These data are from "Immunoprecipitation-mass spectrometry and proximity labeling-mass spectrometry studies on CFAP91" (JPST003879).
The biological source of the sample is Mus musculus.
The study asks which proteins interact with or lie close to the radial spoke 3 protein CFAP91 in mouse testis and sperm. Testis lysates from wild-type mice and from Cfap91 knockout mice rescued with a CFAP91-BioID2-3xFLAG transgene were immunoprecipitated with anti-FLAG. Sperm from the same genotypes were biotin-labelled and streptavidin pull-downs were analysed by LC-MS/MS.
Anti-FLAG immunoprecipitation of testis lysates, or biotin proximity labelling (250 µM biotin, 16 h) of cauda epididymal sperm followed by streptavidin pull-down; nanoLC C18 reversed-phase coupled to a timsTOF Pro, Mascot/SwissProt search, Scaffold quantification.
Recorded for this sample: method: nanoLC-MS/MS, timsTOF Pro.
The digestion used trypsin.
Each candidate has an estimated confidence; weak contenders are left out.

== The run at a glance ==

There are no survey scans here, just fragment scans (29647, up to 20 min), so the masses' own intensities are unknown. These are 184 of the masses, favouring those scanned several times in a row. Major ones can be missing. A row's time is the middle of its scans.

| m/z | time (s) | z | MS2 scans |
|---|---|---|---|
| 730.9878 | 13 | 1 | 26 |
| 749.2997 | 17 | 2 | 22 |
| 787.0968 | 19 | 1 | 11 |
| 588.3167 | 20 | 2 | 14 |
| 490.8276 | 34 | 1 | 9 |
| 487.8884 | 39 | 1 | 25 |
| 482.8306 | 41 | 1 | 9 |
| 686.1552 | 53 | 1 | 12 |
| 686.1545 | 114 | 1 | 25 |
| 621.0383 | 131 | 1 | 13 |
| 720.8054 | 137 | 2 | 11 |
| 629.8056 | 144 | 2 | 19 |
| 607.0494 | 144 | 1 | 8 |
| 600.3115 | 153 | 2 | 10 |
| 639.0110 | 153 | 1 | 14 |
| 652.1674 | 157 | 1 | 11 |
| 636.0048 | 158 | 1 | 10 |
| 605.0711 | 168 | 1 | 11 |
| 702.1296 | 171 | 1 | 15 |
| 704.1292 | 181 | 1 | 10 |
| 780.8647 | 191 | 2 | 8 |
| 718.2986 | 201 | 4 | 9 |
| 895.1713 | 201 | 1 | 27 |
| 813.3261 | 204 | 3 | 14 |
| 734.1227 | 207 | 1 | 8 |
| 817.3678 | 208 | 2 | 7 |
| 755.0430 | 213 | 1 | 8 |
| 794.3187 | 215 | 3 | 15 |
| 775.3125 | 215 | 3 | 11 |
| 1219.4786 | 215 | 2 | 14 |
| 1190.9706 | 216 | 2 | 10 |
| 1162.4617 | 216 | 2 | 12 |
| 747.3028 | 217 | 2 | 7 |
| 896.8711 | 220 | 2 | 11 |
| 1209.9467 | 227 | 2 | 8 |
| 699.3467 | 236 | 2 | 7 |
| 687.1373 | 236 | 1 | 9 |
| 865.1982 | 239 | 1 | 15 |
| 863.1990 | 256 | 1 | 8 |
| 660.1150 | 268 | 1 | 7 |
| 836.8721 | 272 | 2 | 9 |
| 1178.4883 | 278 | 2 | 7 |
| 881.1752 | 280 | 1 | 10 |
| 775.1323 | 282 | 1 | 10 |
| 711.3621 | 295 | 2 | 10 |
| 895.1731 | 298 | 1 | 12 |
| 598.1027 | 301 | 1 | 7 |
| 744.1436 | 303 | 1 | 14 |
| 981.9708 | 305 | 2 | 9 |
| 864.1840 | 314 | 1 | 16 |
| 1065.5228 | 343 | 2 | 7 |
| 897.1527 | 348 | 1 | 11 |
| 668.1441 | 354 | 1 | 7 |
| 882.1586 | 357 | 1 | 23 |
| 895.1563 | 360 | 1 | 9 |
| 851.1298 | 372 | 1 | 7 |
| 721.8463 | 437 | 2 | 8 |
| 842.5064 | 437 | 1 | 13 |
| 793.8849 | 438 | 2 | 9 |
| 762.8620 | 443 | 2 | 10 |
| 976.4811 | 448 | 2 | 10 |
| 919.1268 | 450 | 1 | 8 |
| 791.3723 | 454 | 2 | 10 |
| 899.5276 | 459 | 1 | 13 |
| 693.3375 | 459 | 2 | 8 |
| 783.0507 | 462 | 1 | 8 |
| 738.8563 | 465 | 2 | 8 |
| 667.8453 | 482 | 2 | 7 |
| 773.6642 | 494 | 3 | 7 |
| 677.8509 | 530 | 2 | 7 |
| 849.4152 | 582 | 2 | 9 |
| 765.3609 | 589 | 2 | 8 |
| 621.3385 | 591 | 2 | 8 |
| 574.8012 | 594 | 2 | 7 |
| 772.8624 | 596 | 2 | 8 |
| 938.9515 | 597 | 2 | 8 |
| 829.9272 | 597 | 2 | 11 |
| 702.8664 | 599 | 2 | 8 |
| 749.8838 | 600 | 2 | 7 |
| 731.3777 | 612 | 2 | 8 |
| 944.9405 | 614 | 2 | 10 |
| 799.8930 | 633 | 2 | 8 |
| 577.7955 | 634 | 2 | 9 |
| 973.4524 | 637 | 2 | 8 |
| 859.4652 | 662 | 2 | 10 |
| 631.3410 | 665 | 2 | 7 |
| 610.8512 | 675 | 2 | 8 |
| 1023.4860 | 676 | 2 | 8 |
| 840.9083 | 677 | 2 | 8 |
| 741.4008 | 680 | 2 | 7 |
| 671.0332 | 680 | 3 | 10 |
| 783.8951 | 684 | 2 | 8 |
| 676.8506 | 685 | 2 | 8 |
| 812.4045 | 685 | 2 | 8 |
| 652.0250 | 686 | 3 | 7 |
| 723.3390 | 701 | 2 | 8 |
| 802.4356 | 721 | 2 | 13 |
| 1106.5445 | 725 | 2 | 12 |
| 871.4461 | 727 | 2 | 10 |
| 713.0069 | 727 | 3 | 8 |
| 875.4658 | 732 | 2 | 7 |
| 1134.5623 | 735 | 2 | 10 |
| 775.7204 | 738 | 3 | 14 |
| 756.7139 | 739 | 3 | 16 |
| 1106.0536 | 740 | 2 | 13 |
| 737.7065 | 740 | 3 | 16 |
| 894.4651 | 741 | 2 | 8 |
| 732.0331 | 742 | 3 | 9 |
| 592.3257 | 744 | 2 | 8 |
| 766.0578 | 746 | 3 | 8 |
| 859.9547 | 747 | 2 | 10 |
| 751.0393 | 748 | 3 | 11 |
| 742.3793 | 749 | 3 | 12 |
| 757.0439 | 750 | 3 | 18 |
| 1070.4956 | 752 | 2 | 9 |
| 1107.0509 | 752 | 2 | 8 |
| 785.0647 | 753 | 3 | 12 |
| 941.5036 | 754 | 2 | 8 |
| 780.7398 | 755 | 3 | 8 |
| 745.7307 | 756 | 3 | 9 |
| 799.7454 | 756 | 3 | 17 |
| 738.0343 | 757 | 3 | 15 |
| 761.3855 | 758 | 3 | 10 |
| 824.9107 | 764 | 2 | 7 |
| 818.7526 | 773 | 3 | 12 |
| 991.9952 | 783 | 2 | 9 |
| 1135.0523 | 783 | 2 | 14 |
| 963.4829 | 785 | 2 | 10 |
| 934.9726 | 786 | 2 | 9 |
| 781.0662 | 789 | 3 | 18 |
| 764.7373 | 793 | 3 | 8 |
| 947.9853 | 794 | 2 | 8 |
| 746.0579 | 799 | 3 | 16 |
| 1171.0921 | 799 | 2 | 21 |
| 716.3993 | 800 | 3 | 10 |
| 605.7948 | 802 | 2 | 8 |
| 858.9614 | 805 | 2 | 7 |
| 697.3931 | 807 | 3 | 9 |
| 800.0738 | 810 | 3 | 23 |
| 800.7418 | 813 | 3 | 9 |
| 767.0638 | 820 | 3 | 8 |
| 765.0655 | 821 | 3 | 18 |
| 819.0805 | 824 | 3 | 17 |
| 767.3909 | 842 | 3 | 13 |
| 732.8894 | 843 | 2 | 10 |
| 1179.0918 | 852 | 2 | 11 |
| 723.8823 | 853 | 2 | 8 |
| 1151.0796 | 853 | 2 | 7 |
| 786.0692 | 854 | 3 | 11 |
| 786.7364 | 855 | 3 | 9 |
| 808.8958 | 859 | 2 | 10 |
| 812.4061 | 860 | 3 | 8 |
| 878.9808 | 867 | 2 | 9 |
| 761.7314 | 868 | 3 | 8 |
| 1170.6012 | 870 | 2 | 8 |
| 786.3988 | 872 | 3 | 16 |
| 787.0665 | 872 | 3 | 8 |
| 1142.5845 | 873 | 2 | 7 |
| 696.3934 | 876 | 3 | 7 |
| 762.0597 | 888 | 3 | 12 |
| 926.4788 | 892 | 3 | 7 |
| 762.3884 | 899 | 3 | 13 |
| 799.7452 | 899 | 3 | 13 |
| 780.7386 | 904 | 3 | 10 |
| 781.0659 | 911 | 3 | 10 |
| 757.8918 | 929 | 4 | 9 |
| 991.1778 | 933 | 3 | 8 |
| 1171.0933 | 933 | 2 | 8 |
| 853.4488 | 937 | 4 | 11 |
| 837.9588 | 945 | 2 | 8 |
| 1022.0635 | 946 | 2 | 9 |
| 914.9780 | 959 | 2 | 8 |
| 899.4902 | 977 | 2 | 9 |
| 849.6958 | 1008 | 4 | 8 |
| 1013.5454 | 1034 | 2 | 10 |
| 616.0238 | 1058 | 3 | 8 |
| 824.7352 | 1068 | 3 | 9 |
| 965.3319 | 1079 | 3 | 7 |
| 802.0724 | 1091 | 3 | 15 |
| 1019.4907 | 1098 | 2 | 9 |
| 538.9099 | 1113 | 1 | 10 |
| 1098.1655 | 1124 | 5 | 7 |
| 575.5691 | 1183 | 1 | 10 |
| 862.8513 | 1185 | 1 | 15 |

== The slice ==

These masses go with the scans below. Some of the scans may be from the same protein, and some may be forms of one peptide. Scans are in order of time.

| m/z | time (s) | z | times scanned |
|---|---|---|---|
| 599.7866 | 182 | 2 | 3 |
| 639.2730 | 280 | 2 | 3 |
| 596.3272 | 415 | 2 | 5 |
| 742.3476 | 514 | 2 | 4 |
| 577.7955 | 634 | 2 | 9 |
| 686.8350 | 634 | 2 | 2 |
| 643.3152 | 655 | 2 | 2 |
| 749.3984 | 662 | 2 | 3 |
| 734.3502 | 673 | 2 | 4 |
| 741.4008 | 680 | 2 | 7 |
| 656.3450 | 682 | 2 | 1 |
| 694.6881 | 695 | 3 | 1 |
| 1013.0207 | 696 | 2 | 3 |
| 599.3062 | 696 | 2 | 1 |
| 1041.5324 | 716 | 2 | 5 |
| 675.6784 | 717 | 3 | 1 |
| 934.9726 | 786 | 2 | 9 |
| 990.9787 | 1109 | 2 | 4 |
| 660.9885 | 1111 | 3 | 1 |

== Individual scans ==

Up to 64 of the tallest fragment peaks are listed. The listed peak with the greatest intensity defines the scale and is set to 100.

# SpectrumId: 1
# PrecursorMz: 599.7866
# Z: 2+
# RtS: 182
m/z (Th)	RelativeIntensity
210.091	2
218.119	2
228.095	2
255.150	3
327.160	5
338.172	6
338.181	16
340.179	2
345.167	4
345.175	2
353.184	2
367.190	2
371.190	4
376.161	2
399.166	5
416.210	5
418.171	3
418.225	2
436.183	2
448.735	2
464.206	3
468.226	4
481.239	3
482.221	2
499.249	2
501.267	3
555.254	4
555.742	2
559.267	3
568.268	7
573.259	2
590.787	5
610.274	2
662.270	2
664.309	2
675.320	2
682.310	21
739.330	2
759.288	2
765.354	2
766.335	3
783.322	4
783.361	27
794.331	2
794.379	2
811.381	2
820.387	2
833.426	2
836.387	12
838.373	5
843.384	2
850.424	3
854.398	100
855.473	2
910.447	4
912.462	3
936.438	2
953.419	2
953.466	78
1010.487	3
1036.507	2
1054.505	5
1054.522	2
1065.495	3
Ranking: {"(+57.02)-STVATQTDYR": "85%", "something unlisted": "15%"}
Source protein: Cilia- and flagella-associated protein 91 (Cfap91, Q8BRC6)
Fragment assignments: 228.10 is b2-H2O | 338.18 is y2 | 345.18 is b3 | 416.21 is b4 | 436.18 is y3-NH3 | 468.23 is y8-H2O++ | 499.25 is b5-H2O | 590.79 is prec-H2O++ | 682.31 is y5 | 765.35 is y6-H2O | 766.34 is y6-NH3 | 783.36 is y6 | 836.39 is y7-H2O | 843.38 is b8-H2O | 854.40 is y7 | 936.44 is y8-NH3 | 953.47 is y8 | 1036.51 is y9-H2O | 1054.52 is y9

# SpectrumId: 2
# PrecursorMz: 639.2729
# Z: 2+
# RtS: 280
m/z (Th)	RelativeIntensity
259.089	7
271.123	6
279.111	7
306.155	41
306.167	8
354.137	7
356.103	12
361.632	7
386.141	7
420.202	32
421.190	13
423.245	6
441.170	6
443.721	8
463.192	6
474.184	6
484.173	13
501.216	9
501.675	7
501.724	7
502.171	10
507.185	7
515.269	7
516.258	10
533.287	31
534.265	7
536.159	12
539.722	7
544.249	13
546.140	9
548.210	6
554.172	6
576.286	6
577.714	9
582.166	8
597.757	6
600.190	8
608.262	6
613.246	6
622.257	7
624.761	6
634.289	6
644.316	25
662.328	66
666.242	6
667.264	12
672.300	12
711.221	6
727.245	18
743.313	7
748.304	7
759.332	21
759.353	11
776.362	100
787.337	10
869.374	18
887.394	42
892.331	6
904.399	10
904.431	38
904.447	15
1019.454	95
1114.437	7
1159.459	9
Ranking: {"EEDQNELNMR": "99%"}
Source protein: Cilia- and flagella-associated protein 91 (Cfap91, Q8BRC6)
Fragment assignments: 259.09 is b2 | 306.16 is y2 | 356.10 is b3-H2O | 420.20 is y3 | 443.72 is y7-H2O++ | 474.18 is a4 | 484.17 is b4-H2O | 501.72 is y8-NH3++ | 502.17 is b4 | 516.26 is y4-NH3 | 533.29 is y4 | 644.32 is y5-H2O | 662.33 is y5 | 727.25 is b6-H2O | 759.35 is y6-NH3 | 776.36 is y6 | 887.39 is y7-NH3 | 904.43 is y7 | 1019.45 is y8

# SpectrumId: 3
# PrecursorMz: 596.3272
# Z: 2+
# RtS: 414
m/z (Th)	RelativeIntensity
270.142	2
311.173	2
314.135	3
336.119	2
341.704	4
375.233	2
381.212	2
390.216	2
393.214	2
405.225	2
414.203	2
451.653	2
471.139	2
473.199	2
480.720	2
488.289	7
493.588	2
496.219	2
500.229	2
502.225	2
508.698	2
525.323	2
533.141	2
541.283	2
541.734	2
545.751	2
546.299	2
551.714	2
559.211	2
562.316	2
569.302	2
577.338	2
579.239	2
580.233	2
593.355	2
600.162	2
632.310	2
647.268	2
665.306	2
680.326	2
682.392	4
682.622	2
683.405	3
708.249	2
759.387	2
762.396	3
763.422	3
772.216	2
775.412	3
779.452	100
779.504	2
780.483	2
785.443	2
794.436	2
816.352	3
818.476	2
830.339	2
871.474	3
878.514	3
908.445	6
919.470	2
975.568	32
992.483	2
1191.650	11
Ranking: {"TDPVPLH(+57.02)VTR": "75%", "something unlisted": "25%"}
Source protein: Cilia- and flagella-associated protein 91 (Cfap91, Q8BRC6), if the peptide is right
Fragment assignments: 314.14 is b3 | 341.70 is y5++ | 375.23 is y3 | 405.23 is int. PLH(+57.02) | 488.29 is y8++ | 682.39 is y5 | 779.45 is y6 | 878.51 is y7 | 975.57 is y8 | 1191.65 is prec

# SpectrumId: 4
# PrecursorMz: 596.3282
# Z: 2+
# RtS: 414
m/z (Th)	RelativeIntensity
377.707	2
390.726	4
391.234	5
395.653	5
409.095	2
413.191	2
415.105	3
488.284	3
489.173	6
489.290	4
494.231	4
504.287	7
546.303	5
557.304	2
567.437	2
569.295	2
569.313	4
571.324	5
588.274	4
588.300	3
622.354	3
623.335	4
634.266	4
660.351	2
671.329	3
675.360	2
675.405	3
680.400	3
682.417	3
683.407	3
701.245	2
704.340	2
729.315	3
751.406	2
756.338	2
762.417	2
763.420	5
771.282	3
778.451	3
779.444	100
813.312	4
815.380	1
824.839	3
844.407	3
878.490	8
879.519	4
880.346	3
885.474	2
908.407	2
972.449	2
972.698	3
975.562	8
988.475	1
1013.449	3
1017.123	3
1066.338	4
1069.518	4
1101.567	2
Ranking: no peptide assigned

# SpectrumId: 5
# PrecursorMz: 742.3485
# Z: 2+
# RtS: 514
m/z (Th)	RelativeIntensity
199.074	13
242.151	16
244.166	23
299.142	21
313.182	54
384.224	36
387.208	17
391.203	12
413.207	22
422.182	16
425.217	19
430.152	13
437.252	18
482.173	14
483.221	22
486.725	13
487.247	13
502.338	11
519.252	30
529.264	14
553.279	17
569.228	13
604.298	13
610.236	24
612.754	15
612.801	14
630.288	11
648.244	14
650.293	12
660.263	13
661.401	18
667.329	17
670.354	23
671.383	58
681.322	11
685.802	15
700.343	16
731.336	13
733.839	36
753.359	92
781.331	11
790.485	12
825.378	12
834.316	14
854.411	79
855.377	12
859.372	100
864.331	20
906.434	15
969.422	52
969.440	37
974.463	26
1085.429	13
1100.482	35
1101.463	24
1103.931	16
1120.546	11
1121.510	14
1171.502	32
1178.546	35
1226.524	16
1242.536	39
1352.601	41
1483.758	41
Ranking: {"LQAAMDTSFQM(+15.99)PK": "99%"}
Source protein: Cilia- and flagella-associated protein 91 (Cfap91, Q8BRC6)
Fragment assignments: 242.15 is b2 | 244.17 is y2 | 313.18 is b3 | 384.22 is b4 | 391.20 is y3 | 519.25 is y4 | 630.29 is b6 | 685.80 is y12++ | 731.34 is b7 | 733.84 is prec-NH3++ | 753.36 is y6 | 854.41 is y7 | 969.44 is y8 | 1100.48 is y9 | 1171.50 is y10 | 1178.55 is y11-CH4SO | 1242.54 is y11 | 1352.60 is y12-H2O

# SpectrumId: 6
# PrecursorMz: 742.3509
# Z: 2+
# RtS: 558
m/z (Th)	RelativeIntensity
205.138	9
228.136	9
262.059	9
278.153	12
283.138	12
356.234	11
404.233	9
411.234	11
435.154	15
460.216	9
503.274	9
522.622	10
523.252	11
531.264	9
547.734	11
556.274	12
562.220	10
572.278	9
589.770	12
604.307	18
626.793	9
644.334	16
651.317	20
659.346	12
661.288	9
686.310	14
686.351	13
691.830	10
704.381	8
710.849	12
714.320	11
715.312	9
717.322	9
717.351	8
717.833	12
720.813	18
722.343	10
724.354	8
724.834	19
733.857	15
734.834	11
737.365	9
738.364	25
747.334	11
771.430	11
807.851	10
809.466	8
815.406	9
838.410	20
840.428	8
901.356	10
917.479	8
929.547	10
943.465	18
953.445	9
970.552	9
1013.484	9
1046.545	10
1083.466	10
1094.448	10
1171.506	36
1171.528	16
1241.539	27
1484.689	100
Ranking: {"LQAAM(+15.99)DTSFQMPK": "90%"}
Source protein: Cilia- and flagella-associated protein 91 (Cfap91, Q8BRC6)
Fragment assignments: 503.27 is y4 | 531.26 is b5 | 737.37 is y6 | 747.33 is b7 | 838.41 is y7 | 953.45 is y8 | 1083.47 is y9-NH3 | 1171.51 is y10

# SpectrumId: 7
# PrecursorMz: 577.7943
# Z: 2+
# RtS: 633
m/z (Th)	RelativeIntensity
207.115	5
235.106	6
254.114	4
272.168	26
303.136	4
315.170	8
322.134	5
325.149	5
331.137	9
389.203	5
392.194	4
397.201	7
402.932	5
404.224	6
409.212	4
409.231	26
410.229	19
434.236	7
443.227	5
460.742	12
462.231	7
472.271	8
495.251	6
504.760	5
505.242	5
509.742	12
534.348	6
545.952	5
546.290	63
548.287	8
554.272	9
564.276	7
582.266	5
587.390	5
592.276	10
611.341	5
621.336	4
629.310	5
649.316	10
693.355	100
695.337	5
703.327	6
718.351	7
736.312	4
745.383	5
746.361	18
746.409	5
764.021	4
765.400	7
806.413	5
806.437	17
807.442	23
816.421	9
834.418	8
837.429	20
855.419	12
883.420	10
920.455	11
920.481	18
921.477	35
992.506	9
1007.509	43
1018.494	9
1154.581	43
Ranking: {"FSNLFHHPR": "99%"}
Source protein: Cilia- and flagella-associated protein 91 (Cfap91, Q8BRC6)
Fragment assignments: 207.12 is a2 | 235.11 is b2 | 272.17 is y2 | 331.14 is b3-H2O | 409.23 is y3 | 434.24 is a4 | 460.74 is y7++ | 462.23 is b4 | 495.25 is y8-H2O++ | 546.29 is y4 | 592.28 is b5-NH3 | 693.36 is y5 | 746.36 is b6 | 806.44 is y6 | 855.42 is a7 | 883.42 is b7 | 920.48 is y7 | 1007.51 is y8 | 1154.58 is prec

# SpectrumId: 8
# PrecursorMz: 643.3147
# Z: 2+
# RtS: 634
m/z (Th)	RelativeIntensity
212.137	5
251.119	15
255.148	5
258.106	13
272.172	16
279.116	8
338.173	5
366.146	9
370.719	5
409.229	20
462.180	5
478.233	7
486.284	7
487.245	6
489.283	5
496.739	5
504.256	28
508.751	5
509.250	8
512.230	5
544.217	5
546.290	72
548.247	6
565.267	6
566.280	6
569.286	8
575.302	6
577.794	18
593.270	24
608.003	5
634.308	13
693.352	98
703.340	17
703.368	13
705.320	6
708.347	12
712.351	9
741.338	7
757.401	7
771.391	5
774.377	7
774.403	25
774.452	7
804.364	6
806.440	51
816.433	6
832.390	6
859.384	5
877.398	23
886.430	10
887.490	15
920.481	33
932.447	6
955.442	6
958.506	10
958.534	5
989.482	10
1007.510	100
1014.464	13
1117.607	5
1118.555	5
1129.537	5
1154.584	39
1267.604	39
Against scan 7, the neutral mass is about 131.04 Da heavier. The peaks in common include scan 7's y2, y3, y4, y5, y6, y7 and y8. Shifted by that mass: that scan's b2 to 366.15 (b3 here), b4 to 593.27 (b5 here), b6 to 877.40 (b7 here), b7 to 1014.46 (b8 here).
Ranking: {"MFSNLFHHPR": "99%"}
Source protein: Cilia- and flagella-associated protein 91 (Cfap91, Q8BRC6)
Fragment assignments: 251.12 is a2 | 255.15 is y2-NH3 | 272.17 is y2 | 279.12 is b2 | 366.15 is b3 | 409.23 is y3 | 462.18 is b4-H2O | 504.26 is y8++ | 546.29 is y4 | 569.29 is y9-NH3++ | 577.79 is y9++ | 593.27 is b5 | 634.31 is prec-H2O++ | 693.35 is y5 | 806.44 is y6 | 859.38 is b7-H2O | 877.40 is b7 | 920.48 is y7 | 1007.51 is y8 | 1014.46 is b8 | 1154.58 is y9

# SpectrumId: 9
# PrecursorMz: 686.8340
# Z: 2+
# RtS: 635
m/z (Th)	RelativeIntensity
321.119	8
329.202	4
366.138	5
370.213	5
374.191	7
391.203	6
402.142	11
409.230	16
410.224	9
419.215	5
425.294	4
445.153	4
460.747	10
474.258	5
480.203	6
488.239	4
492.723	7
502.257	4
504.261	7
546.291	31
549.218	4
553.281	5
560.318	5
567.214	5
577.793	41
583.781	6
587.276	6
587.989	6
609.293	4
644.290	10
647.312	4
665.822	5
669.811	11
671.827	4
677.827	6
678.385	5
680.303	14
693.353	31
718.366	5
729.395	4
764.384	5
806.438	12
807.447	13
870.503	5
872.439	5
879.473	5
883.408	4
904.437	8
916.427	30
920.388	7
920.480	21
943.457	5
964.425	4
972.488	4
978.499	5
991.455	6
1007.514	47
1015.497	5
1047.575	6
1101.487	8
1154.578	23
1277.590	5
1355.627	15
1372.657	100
Relative to scan 8, this peptide measures about 87.04 Da heavier. Recurring here: that scan's y4, y5, y6, y7, y8, y8++, y9 and y9++. Shifted by that mass: that scan's b5 to 680.30 (b6 here), b7 to 964.43 (b8 here), b8 to 1101.49 (b9 here).
Ranking: {"SMFSNLFHHPR": "99%"}
Source protein: Cilia- and flagella-associated protein 91 (Cfap91, Q8BRC6)
Fragment assignments: 409.23 is y3 | 460.75 is y7++ | 504.26 is y8++ | 546.29 is y4 | 549.22 is b5-H2O | 567.21 is b5 | 577.79 is y9++ | 677.83 is prec-H2O++ | 680.30 is b6 | 693.35 is y5 | 806.44 is y6 | 807.45 is y6 iso1 | 920.48 is y7 | 964.43 is b8 | 1007.51 is y8 | 1101.49 is b9 | 1154.58 is y9 | 1372.66 is prec

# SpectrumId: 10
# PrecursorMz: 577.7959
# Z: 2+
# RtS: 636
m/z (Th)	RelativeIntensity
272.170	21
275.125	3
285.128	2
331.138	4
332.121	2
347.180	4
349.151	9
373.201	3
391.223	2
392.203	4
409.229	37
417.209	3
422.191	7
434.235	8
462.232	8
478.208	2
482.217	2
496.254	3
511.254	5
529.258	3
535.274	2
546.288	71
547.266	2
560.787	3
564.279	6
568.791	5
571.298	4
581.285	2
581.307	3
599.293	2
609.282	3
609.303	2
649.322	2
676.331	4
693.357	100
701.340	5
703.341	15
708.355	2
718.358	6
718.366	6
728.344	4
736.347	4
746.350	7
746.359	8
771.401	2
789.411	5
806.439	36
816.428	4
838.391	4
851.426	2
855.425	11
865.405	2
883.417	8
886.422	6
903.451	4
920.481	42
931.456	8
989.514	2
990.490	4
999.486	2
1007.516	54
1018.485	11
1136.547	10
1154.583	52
Same precursor as scan 7 and at about the same time. The peaks in common include scan 7's b7, y2, y3, y4, y5, y6, y7 and y8.
Ranking: {"FSNLFHHPR": "99%"}
Source protein: Cilia- and flagella-associated protein 91 (Cfap91, Q8BRC6)
Fragment assignments: 272.17 is y2 | 275.13 is int. HH | 331.14 is b3-H2O | 332.12 is b3-NH3 | 347.18 is y5++ | 349.15 is b3 | 392.20 is y3-NH3 | 409.23 is y3 | 422.19 is int. FHH | 434.24 is a4 | 462.23 is b4 | 529.26 is y4-NH3 | 535.27 is int. LFHH | 546.29 is y4 | 568.79 is prec-H2O++ | 581.31 is a5 | 609.30 is b5 | 676.33 is y5-NH3 | 693.36 is y5 | 718.37 is a6 | 728.34 is b6-H2O | 746.36 is b6 | 789.41 is y6-NH3 | 806.44 is y6 | 855.43 is a7 | 865.41 is b7-H2O | 883.42 is b7 | 903.45 is y7-NH3 | 920.48 is y7 | 989.51 is y8-H2O | 990.49 is y8-NH3 | 1007.52 is y8 | 1154.58 is prec

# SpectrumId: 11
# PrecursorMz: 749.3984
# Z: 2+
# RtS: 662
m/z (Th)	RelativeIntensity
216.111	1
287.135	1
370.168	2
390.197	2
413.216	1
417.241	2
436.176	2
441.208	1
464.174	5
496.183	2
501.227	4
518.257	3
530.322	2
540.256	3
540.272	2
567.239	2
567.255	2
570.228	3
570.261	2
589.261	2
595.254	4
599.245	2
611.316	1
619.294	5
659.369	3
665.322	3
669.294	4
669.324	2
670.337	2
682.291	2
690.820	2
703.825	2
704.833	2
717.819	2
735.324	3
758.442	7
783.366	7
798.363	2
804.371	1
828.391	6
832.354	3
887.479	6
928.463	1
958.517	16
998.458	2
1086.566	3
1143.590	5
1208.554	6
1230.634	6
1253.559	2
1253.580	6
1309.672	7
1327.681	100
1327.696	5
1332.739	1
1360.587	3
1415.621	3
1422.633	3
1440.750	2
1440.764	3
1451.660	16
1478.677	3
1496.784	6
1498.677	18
Ranking: {"GLP(+15.99)AGQAEVEIIER": "55%", "something unlisted": "45%"}
Source protein: Cilia- and flagella-associated protein 91 (Cfap91, Q8BRC6), if the peptide is right
Fragment assignments: 287.14 is y2-NH3 | 370.17 is int. P(+15.99)AGQ | 417.24 is y3 | 441.21 is int. P(+15.99)AGQA | 530.32 is y4 | 540.27 is b6 | 611.32 is b7 | 659.37 is y5 | 758.44 is y6 | 887.48 is y7 | 958.52 is y8 | 1086.57 is y9 | 1143.59 is y10 | 1309.67 is y12-H2O | 1327.68 is y12 | 1440.76 is y13

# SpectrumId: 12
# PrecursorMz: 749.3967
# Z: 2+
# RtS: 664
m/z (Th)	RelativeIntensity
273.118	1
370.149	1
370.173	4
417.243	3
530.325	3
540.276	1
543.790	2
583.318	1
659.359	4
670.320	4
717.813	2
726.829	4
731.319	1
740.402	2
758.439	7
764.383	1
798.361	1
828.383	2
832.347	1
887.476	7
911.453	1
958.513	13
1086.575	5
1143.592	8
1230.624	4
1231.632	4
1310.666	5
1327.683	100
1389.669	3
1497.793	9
Ranking: {"GLP(+15.99)AGQAEVEIIER": "50%", "something unlisted": "50%"}
Source protein: Cilia- and flagella-associated protein 91 (Cfap91, Q8BRC6), if the peptide is right
Fragment assignments: 417.24 is y3 | 530.33 is y4 | 540.28 is b6 | 543.79 is y9++ | 659.36 is y5 | 740.40 is prec-H2O++ | 758.44 is y6 | 887.48 is y7 | 958.51 is y8 | 1086.58 is y9 | 1143.59 is y10 | 1310.67 is y12-NH3 | 1327.68 is y12

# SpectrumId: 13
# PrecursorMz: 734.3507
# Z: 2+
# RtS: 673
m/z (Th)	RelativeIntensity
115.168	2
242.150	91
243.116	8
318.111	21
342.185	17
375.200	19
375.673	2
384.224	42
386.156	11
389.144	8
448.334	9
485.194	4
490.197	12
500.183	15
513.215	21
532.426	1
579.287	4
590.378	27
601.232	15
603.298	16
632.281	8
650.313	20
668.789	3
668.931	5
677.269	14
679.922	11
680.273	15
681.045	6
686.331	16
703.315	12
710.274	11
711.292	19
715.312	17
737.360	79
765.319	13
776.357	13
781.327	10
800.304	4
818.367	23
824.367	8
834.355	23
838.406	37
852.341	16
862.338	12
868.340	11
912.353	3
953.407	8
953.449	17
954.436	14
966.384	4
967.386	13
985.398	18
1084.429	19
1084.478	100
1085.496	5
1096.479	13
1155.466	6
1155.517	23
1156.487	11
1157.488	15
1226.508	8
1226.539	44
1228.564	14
Relative to scan 5, this peptide measures about 16.00 Da lighter. Shared peaks include scan 5's b2 and b4. Moved by the same mass: that scan's y3 to 375.20, y6 to 737.36, y7 to 838.41, y8 to 953.45, y9 to 1084.48.
Ranking: {"LQAAMDTSFQMPK": "99%"}
Source protein: Cilia- and flagella-associated protein 91 (Cfap91, Q8BRC6)
Fragment assignments: 242.15 is b2 | 318.11 is int. AMD | 375.20 is y3 | 384.22 is b4 | 389.14 is int. AAMD | 737.36 is y6 | 818.37 is b8 | 838.41 is y7 | 953.45 is y8 | 1084.48 is y9 | 1155.52 is y10 | 1226.54 is y11

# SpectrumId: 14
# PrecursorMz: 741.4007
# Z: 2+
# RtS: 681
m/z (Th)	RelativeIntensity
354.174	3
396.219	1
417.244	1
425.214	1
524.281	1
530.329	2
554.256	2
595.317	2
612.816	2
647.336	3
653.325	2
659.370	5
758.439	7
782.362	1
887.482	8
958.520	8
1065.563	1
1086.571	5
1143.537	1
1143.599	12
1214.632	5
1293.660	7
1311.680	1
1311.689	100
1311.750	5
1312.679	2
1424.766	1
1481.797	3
Ranking: {"GLPAGQAEVEIIER": "99%"}
Source protein: Cilia- and flagella-associated protein 91 (Cfap91, Q8BRC6)
Fragment assignments: 354.17 is int. PAGQ | 396.22 is b5 | 417.24 is y3 | 425.21 is int. PAGQA | 524.28 is b6 | 530.33 is y4 | 554.26 is int. PAGQAE | 595.32 is b7 | 647.34 is y12-H2O++ | 659.37 is y5 | 758.44 is y6 | 887.48 is y7 | 958.52 is y8 | 1065.56 is b11 | 1086.57 is y9 | 1143.60 is y10 | 1214.63 is y11 | 1293.66 is y12-H2O | 1311.69 is y12 | 1424.77 is y13 | 1481.80 is prec

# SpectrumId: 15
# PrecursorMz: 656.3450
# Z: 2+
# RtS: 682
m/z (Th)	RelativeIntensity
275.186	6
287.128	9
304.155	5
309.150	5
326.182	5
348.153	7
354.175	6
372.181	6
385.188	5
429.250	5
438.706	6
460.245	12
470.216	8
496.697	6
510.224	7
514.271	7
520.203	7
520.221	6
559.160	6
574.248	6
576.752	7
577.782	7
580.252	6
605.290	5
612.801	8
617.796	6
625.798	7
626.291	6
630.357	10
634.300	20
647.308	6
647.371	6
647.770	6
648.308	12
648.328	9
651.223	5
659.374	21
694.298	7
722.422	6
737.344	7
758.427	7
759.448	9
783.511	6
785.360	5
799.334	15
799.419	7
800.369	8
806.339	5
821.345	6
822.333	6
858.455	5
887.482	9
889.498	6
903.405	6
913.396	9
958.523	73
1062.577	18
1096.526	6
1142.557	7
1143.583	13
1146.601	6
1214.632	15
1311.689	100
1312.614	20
Relative to scan 14, this peptide measures about 170.11 Da lighter. Recurring here: scan 14's y5, y6, y7, y8, y10 and y11. Moved by the same mass: that scan's b6 to 354.18 (b4 here).
Ranking: {"PAGQAEVEIIER": "99%"}
Source protein: Cilia- and flagella-associated protein 91 (Cfap91, Q8BRC6)
Fragment assignments: 304.16 is y2 | 326.18 is a4 | 354.18 is b4 | 659.37 is y5 | 758.43 is y6 | 887.48 is y7 | 958.52 is y8 | 1143.58 is y10 | 1214.63 is y11 | 1311.69 is prec

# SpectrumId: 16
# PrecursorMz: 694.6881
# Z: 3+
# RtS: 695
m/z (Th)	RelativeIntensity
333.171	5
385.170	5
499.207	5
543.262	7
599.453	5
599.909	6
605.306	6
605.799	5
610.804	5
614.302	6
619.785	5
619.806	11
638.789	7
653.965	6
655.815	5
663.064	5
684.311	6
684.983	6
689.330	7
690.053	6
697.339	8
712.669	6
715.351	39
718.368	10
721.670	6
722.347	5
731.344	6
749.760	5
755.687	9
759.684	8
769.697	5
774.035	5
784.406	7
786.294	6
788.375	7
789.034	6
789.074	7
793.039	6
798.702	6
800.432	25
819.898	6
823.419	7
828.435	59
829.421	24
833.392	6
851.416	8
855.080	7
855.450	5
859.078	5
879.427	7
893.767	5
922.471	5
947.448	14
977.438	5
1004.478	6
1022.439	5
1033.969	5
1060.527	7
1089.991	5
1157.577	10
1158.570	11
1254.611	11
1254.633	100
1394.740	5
Ranking: {"RAWEATLPPLNDSVQAE(+57.02)K": "65%", "something unlisted": "35%"}
Source protein: Cilia- and flagella-associated protein 91 (Cfap91, Q8BRC6), if the peptide is right
Fragment assignments: 333.17 is y2 | 543.26 is b4 | 614.30 is b5 | 697.34 is b6-H2O | 715.35 is b6 | 718.37 is y6 | 828.44 is b7 | 833.39 is y7 | 947.45 is y8 | 1060.53 is y9 | 1157.58 is y10 | 1158.57 is y10 iso1 | 1254.63 is y11

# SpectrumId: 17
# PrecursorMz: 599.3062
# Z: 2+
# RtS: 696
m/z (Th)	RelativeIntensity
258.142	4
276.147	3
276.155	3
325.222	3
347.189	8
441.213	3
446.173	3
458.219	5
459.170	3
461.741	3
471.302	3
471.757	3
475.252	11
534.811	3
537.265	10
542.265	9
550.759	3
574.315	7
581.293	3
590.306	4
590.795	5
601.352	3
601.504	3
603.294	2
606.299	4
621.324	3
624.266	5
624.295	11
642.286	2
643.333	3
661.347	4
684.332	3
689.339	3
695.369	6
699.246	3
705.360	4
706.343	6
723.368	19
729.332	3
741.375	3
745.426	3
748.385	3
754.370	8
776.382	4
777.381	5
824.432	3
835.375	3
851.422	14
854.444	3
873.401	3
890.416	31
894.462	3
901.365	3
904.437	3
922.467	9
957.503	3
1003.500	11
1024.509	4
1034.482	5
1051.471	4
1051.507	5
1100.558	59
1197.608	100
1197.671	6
Ranking: {"PPLNDSVQAEK": "99%"}
Source protein: Cilia- and flagella-associated protein 91 (Cfap91, Q8BRC6)
Fragment assignments: 258.14 is y2-H2O | 276.16 is y2 | 347.19 is y3 | 458.22 is y4-NH3 | 475.25 is y4 | 537.27 is b5 | 542.27 is y10-NH3++ | 574.32 is y5 | 590.31 is prec-H2O++ | 590.80 is prec-NH3++ | 606.30 is b6-H2O | 624.30 is b6 | 643.33 is y6-H2O | 661.35 is y6 | 695.37 is a7 | 705.36 is b7-H2O | 706.34 is b7-NH3 | 723.37 is b7 | 776.38 is y7 | 851.42 is b8 | 873.40 is y8-NH3 | 890.42 is y8 | 894.46 is a9 | 904.44 is b9-H2O | 922.47 is b9 | 1003.50 is y9 | 1034.48 is b10-NH3 | 1051.51 is b10 | 1100.56 is y10 | 1197.61 is prec

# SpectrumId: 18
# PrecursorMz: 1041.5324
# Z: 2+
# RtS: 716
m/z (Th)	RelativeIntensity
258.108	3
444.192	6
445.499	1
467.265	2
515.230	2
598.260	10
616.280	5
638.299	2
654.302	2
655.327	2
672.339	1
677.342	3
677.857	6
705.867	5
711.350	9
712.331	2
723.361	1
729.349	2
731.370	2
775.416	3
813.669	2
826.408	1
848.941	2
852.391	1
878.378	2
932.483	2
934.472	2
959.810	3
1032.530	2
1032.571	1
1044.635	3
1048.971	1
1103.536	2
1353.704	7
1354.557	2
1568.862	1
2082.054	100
Ranking: {"(+57.02)-AWEATLPPLNDSVQAEKR": "35%", "something unlisted": "65%"}
Source protein: Cilia- and flagella-associated protein 91 (Cfap91, Q8BRC6), if the peptide is right
Fragment assignments: 444.19 is b3 | 515.23 is b4 | 598.26 is b5-H2O | 616.28 is b5 | 711.35 is b6-H2O | 729.35 is b6 | 775.42 is y14-H2O++ | 826.41 is b7 | 932.48 is y8 | 1032.53 is prec-H2O++ | 1353.70 is y12

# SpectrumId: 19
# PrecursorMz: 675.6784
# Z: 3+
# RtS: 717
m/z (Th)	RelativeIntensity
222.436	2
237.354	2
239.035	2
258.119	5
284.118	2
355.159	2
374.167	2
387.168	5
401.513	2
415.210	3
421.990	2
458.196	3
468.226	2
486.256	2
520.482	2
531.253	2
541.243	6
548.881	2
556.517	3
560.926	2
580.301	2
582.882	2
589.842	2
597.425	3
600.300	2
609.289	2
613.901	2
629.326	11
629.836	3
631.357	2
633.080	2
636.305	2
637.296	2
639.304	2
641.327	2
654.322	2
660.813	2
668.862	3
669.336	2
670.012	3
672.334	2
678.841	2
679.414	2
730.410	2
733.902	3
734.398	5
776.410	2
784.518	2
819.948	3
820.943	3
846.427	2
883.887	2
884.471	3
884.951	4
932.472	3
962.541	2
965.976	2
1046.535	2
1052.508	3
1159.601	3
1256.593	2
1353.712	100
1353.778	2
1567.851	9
Ranking: {"AWEATLPPLNDSVQAEKR": "99%"}
Source protein: Cilia- and flagella-associated protein 91 (Cfap91, Q8BRC6)
Fragment assignments: 258.12 is b2 | 387.17 is b3 | 458.20 is b4 | 541.24 is b5-H2O | 580.30 is y10++ | 631.36 is y5 | 654.32 is b6-H2O | 670.01 is prec-NH3+++ | 672.33 is b6 | 730.41 is y6 | 733.90 is y13++ | 819.95 is y15++ | 884.47 is y16++ | 932.47 is y8 | 1046.54 is y9 | 1159.60 is y10 | 1353.71 is y12 | 1567.85 is y14

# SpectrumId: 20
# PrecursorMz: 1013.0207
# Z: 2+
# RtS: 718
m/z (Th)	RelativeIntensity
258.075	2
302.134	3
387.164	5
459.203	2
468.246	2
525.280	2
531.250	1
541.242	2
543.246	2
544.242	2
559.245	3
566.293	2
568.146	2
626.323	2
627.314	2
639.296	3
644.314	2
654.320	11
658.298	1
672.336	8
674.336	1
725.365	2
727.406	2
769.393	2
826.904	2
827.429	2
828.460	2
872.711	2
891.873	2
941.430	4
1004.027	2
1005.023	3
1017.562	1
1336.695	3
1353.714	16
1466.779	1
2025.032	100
Same neutral mass as scan 19, in a different charge state and at about the same time. The peaks in common include scan 19's b3, b6 and y12.
Ranking: {"AWEATLPPLNDSVQAEKR": "60%", "something unlisted": "40%"}
Source protein: Cilia- and flagella-associated protein 91 (Cfap91, Q8BRC6), if the peptide is right
Fragment assignments: 302.13 is int. EAT | 387.16 is b3 | 541.24 is b5-H2O | 559.25 is b5 | 654.32 is b6-H2O | 672.34 is b6 | 769.39 is b7 | 1004.03 is prec-H2O++ | 1336.70 is y12-NH3 | 1353.71 is y12 | 1466.78 is y13 | 2025.03 is prec

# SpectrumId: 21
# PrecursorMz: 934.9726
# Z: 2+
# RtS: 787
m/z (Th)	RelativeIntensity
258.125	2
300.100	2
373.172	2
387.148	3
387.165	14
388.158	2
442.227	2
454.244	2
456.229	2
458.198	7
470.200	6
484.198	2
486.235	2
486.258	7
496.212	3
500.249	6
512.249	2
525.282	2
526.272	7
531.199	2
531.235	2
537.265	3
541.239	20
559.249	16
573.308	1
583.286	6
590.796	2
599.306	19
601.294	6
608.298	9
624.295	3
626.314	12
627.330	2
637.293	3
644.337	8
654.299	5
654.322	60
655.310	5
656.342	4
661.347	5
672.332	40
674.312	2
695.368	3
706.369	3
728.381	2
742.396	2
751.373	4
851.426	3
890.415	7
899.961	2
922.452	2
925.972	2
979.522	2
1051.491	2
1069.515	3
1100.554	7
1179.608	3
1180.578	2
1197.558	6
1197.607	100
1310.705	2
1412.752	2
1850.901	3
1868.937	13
Compared with scan 19, this peptide measures about 156.08 Da lighter. Shared peaks include that scan's b2, b3, b4 and b6. Moved by the same mass: that scan's y12 to 1197.61 (y11 here).
Ranking: {"AWEATLPPLNDSVQAEK": "99%"}
Source protein: Cilia- and flagella-associated protein 91 (Cfap91, Q8BRC6)
Fragment assignments: 258.13 is b2 | 387.17 is b3 | 458.20 is b4 | 537.27 is int. PPLND | 541.24 is b5-H2O | 559.25 is b5 | 590.80 is y11-NH3++ | 599.31 is y11++ | 624.30 is int. PPLNDS | 626.31 is int. PLNDSV | 644.34 is a6 | 654.32 is b6-H2O | 661.35 is y6 | 672.33 is b6 | 706.37 is y13++ | 751.37 is b7-H2O | 890.42 is y8 | 925.97 is prec-H2O++ | 979.52 is b9 | 1100.55 is y10 | 1179.61 is y11-H2O | 1180.58 is y11-NH3 | 1197.61 is y11 | 1310.71 is y12 | 1868.94 is prec

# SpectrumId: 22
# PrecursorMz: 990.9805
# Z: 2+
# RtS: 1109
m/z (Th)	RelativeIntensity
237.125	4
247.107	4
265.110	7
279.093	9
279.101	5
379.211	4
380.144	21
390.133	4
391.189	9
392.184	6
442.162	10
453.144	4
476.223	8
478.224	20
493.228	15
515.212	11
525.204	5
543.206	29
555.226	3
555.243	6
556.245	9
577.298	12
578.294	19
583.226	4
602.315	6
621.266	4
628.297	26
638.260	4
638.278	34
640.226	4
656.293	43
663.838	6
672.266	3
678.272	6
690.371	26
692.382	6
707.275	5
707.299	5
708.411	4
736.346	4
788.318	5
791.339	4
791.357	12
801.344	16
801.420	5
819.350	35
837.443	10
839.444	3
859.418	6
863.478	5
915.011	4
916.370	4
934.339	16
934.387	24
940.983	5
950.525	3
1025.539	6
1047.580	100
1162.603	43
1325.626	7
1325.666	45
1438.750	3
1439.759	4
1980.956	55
Ranking: {"TYDYLYDPLFIVSSER": "99%"}
Source protein: Cilia- and flagella-associated protein 91 (Cfap91, Q8BRC6)
Fragment assignments: 237.13 is a2 | 247.11 is b2-H2O | 380.14 is b3 | 391.19 is y3 | 442.16 is int. YDY | 478.22 is y4 | 515.21 is a4 | 543.21 is b4 | 555.24 is int. YDYL | 577.30 is y5 | 628.30 is a5 | 638.28 is b5-H2O | 656.29 is b5 | 690.37 is y6 | 791.36 is a6 | 801.34 is b6-H2O | 801.42 is y13++ | 819.35 is b6 | 837.44 is y7 | 916.37 is b7-H2O | 934.39 is b7 | 950.53 is y8 | 1047.58 is y9 | 1162.60 is y10 | 1325.67 is y11 | 1438.75 is y12 | 1439.76 is y12 iso1 | 1980.96 is prec

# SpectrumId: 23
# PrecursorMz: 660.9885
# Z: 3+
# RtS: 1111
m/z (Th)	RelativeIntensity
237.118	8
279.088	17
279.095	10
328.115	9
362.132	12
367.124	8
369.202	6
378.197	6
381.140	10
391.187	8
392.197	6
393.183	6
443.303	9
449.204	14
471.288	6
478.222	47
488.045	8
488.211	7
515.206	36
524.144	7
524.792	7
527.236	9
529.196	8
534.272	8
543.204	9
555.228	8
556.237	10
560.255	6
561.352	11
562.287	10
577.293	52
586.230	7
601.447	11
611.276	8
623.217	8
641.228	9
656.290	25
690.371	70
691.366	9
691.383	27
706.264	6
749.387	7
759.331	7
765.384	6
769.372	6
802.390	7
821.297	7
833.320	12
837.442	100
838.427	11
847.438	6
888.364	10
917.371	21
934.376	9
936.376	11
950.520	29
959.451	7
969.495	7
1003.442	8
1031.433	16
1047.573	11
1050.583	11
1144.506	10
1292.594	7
The same neutral mass as scan 22, in a different charge state and at about the same time. Recurring here: scan 22's b7, y3, y4, y5, y6, y7, y8 and y9.
Ranking: {"TYDYLYDPLFIVSSER": "99%"}
Source protein: Cilia- and flagella-associated protein 91 (Cfap91, Q8BRC6)
Fragment assignments: 237.12 is a2 | 279.10 is int. YD | 362.13 is b3-H2O | 391.19 is y3 | 478.22 is y4 | 515.21 is a4 | 543.20 is b4 | 560.26 is y5-NH3 | 577.29 is y5 | 656.29 is b5 | 690.37 is y6 | 837.44 is y7 | 934.38 is b7 | 950.52 is y8 | 1031.43 is b8 | 1047.57 is y9 | 1144.51 is b9

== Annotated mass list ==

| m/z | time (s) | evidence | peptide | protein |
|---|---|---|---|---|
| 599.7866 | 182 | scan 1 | (+57.02)-STVATQTDYR | Cfap91 |
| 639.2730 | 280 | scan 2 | EEDQNELNMR | Cfap91 |
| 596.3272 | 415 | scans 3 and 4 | TDPVPLH(+57.02)VTR (uncertain) | Cfap91, if the peptide is right |
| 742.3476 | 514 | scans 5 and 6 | LQAAMDTSFQM(+15.99)PK | Cfap91 |
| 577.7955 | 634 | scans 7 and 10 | FSNLFHHPR | Cfap91 |
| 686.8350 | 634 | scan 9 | SMFSNLFHHPR | Cfap91 |
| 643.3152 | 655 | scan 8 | MFSNLFHHPR | Cfap91 |
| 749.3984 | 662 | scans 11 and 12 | GLP(+15.99)AGQAEVEIIER (uncertain) | Cfap91, if the peptide is right |
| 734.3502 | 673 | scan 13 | LQAAMDTSFQMPK | Cfap91 |
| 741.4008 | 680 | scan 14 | GLPAGQAEVEIIER | Cfap91 |
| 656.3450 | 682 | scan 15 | PAGQAEVEIIER | Cfap91 |
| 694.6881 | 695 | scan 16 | RAWEATLPPLNDSVQAE(+57.02)K (uncertain) | Cfap91, if the peptide is right |
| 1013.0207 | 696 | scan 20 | AWEATLPPLNDSVQAEKR (uncertain) | Cfap91, if the peptide is right |
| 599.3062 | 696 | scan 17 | PPLNDSVQAEK | Cfap91 |
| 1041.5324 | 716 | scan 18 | (+57.02)-AWEATLPPLNDSVQAEKR (only a guess) | Cfap91, if the peptide is right |
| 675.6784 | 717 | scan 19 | AWEATLPPLNDSVQAEKR | Cfap91 |
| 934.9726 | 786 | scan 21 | AWEATLPPLNDSVQAEK | Cfap91 |
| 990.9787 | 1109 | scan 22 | TYDYLYDPLFIVSSER | Cfap91 |
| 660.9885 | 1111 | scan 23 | TYDYLYDPLFIVSSER | Cfap91 |

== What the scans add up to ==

- Scans 1, 2, 5, 6, 7, 8, 9, 10, 13, 14, 15, 17, 19, 21, 22 and 23: 12 peptides of Cilia- and flagella-associated protein 91 (Cfap91, Q8BRC6). These scans cover residues 35-50, 74-84, 116-128, 186-195, 229-242, 248-265 and 303-312 of its 783 residues. Scans 3, 11, 12, 16, 18 and 20 may belong here too.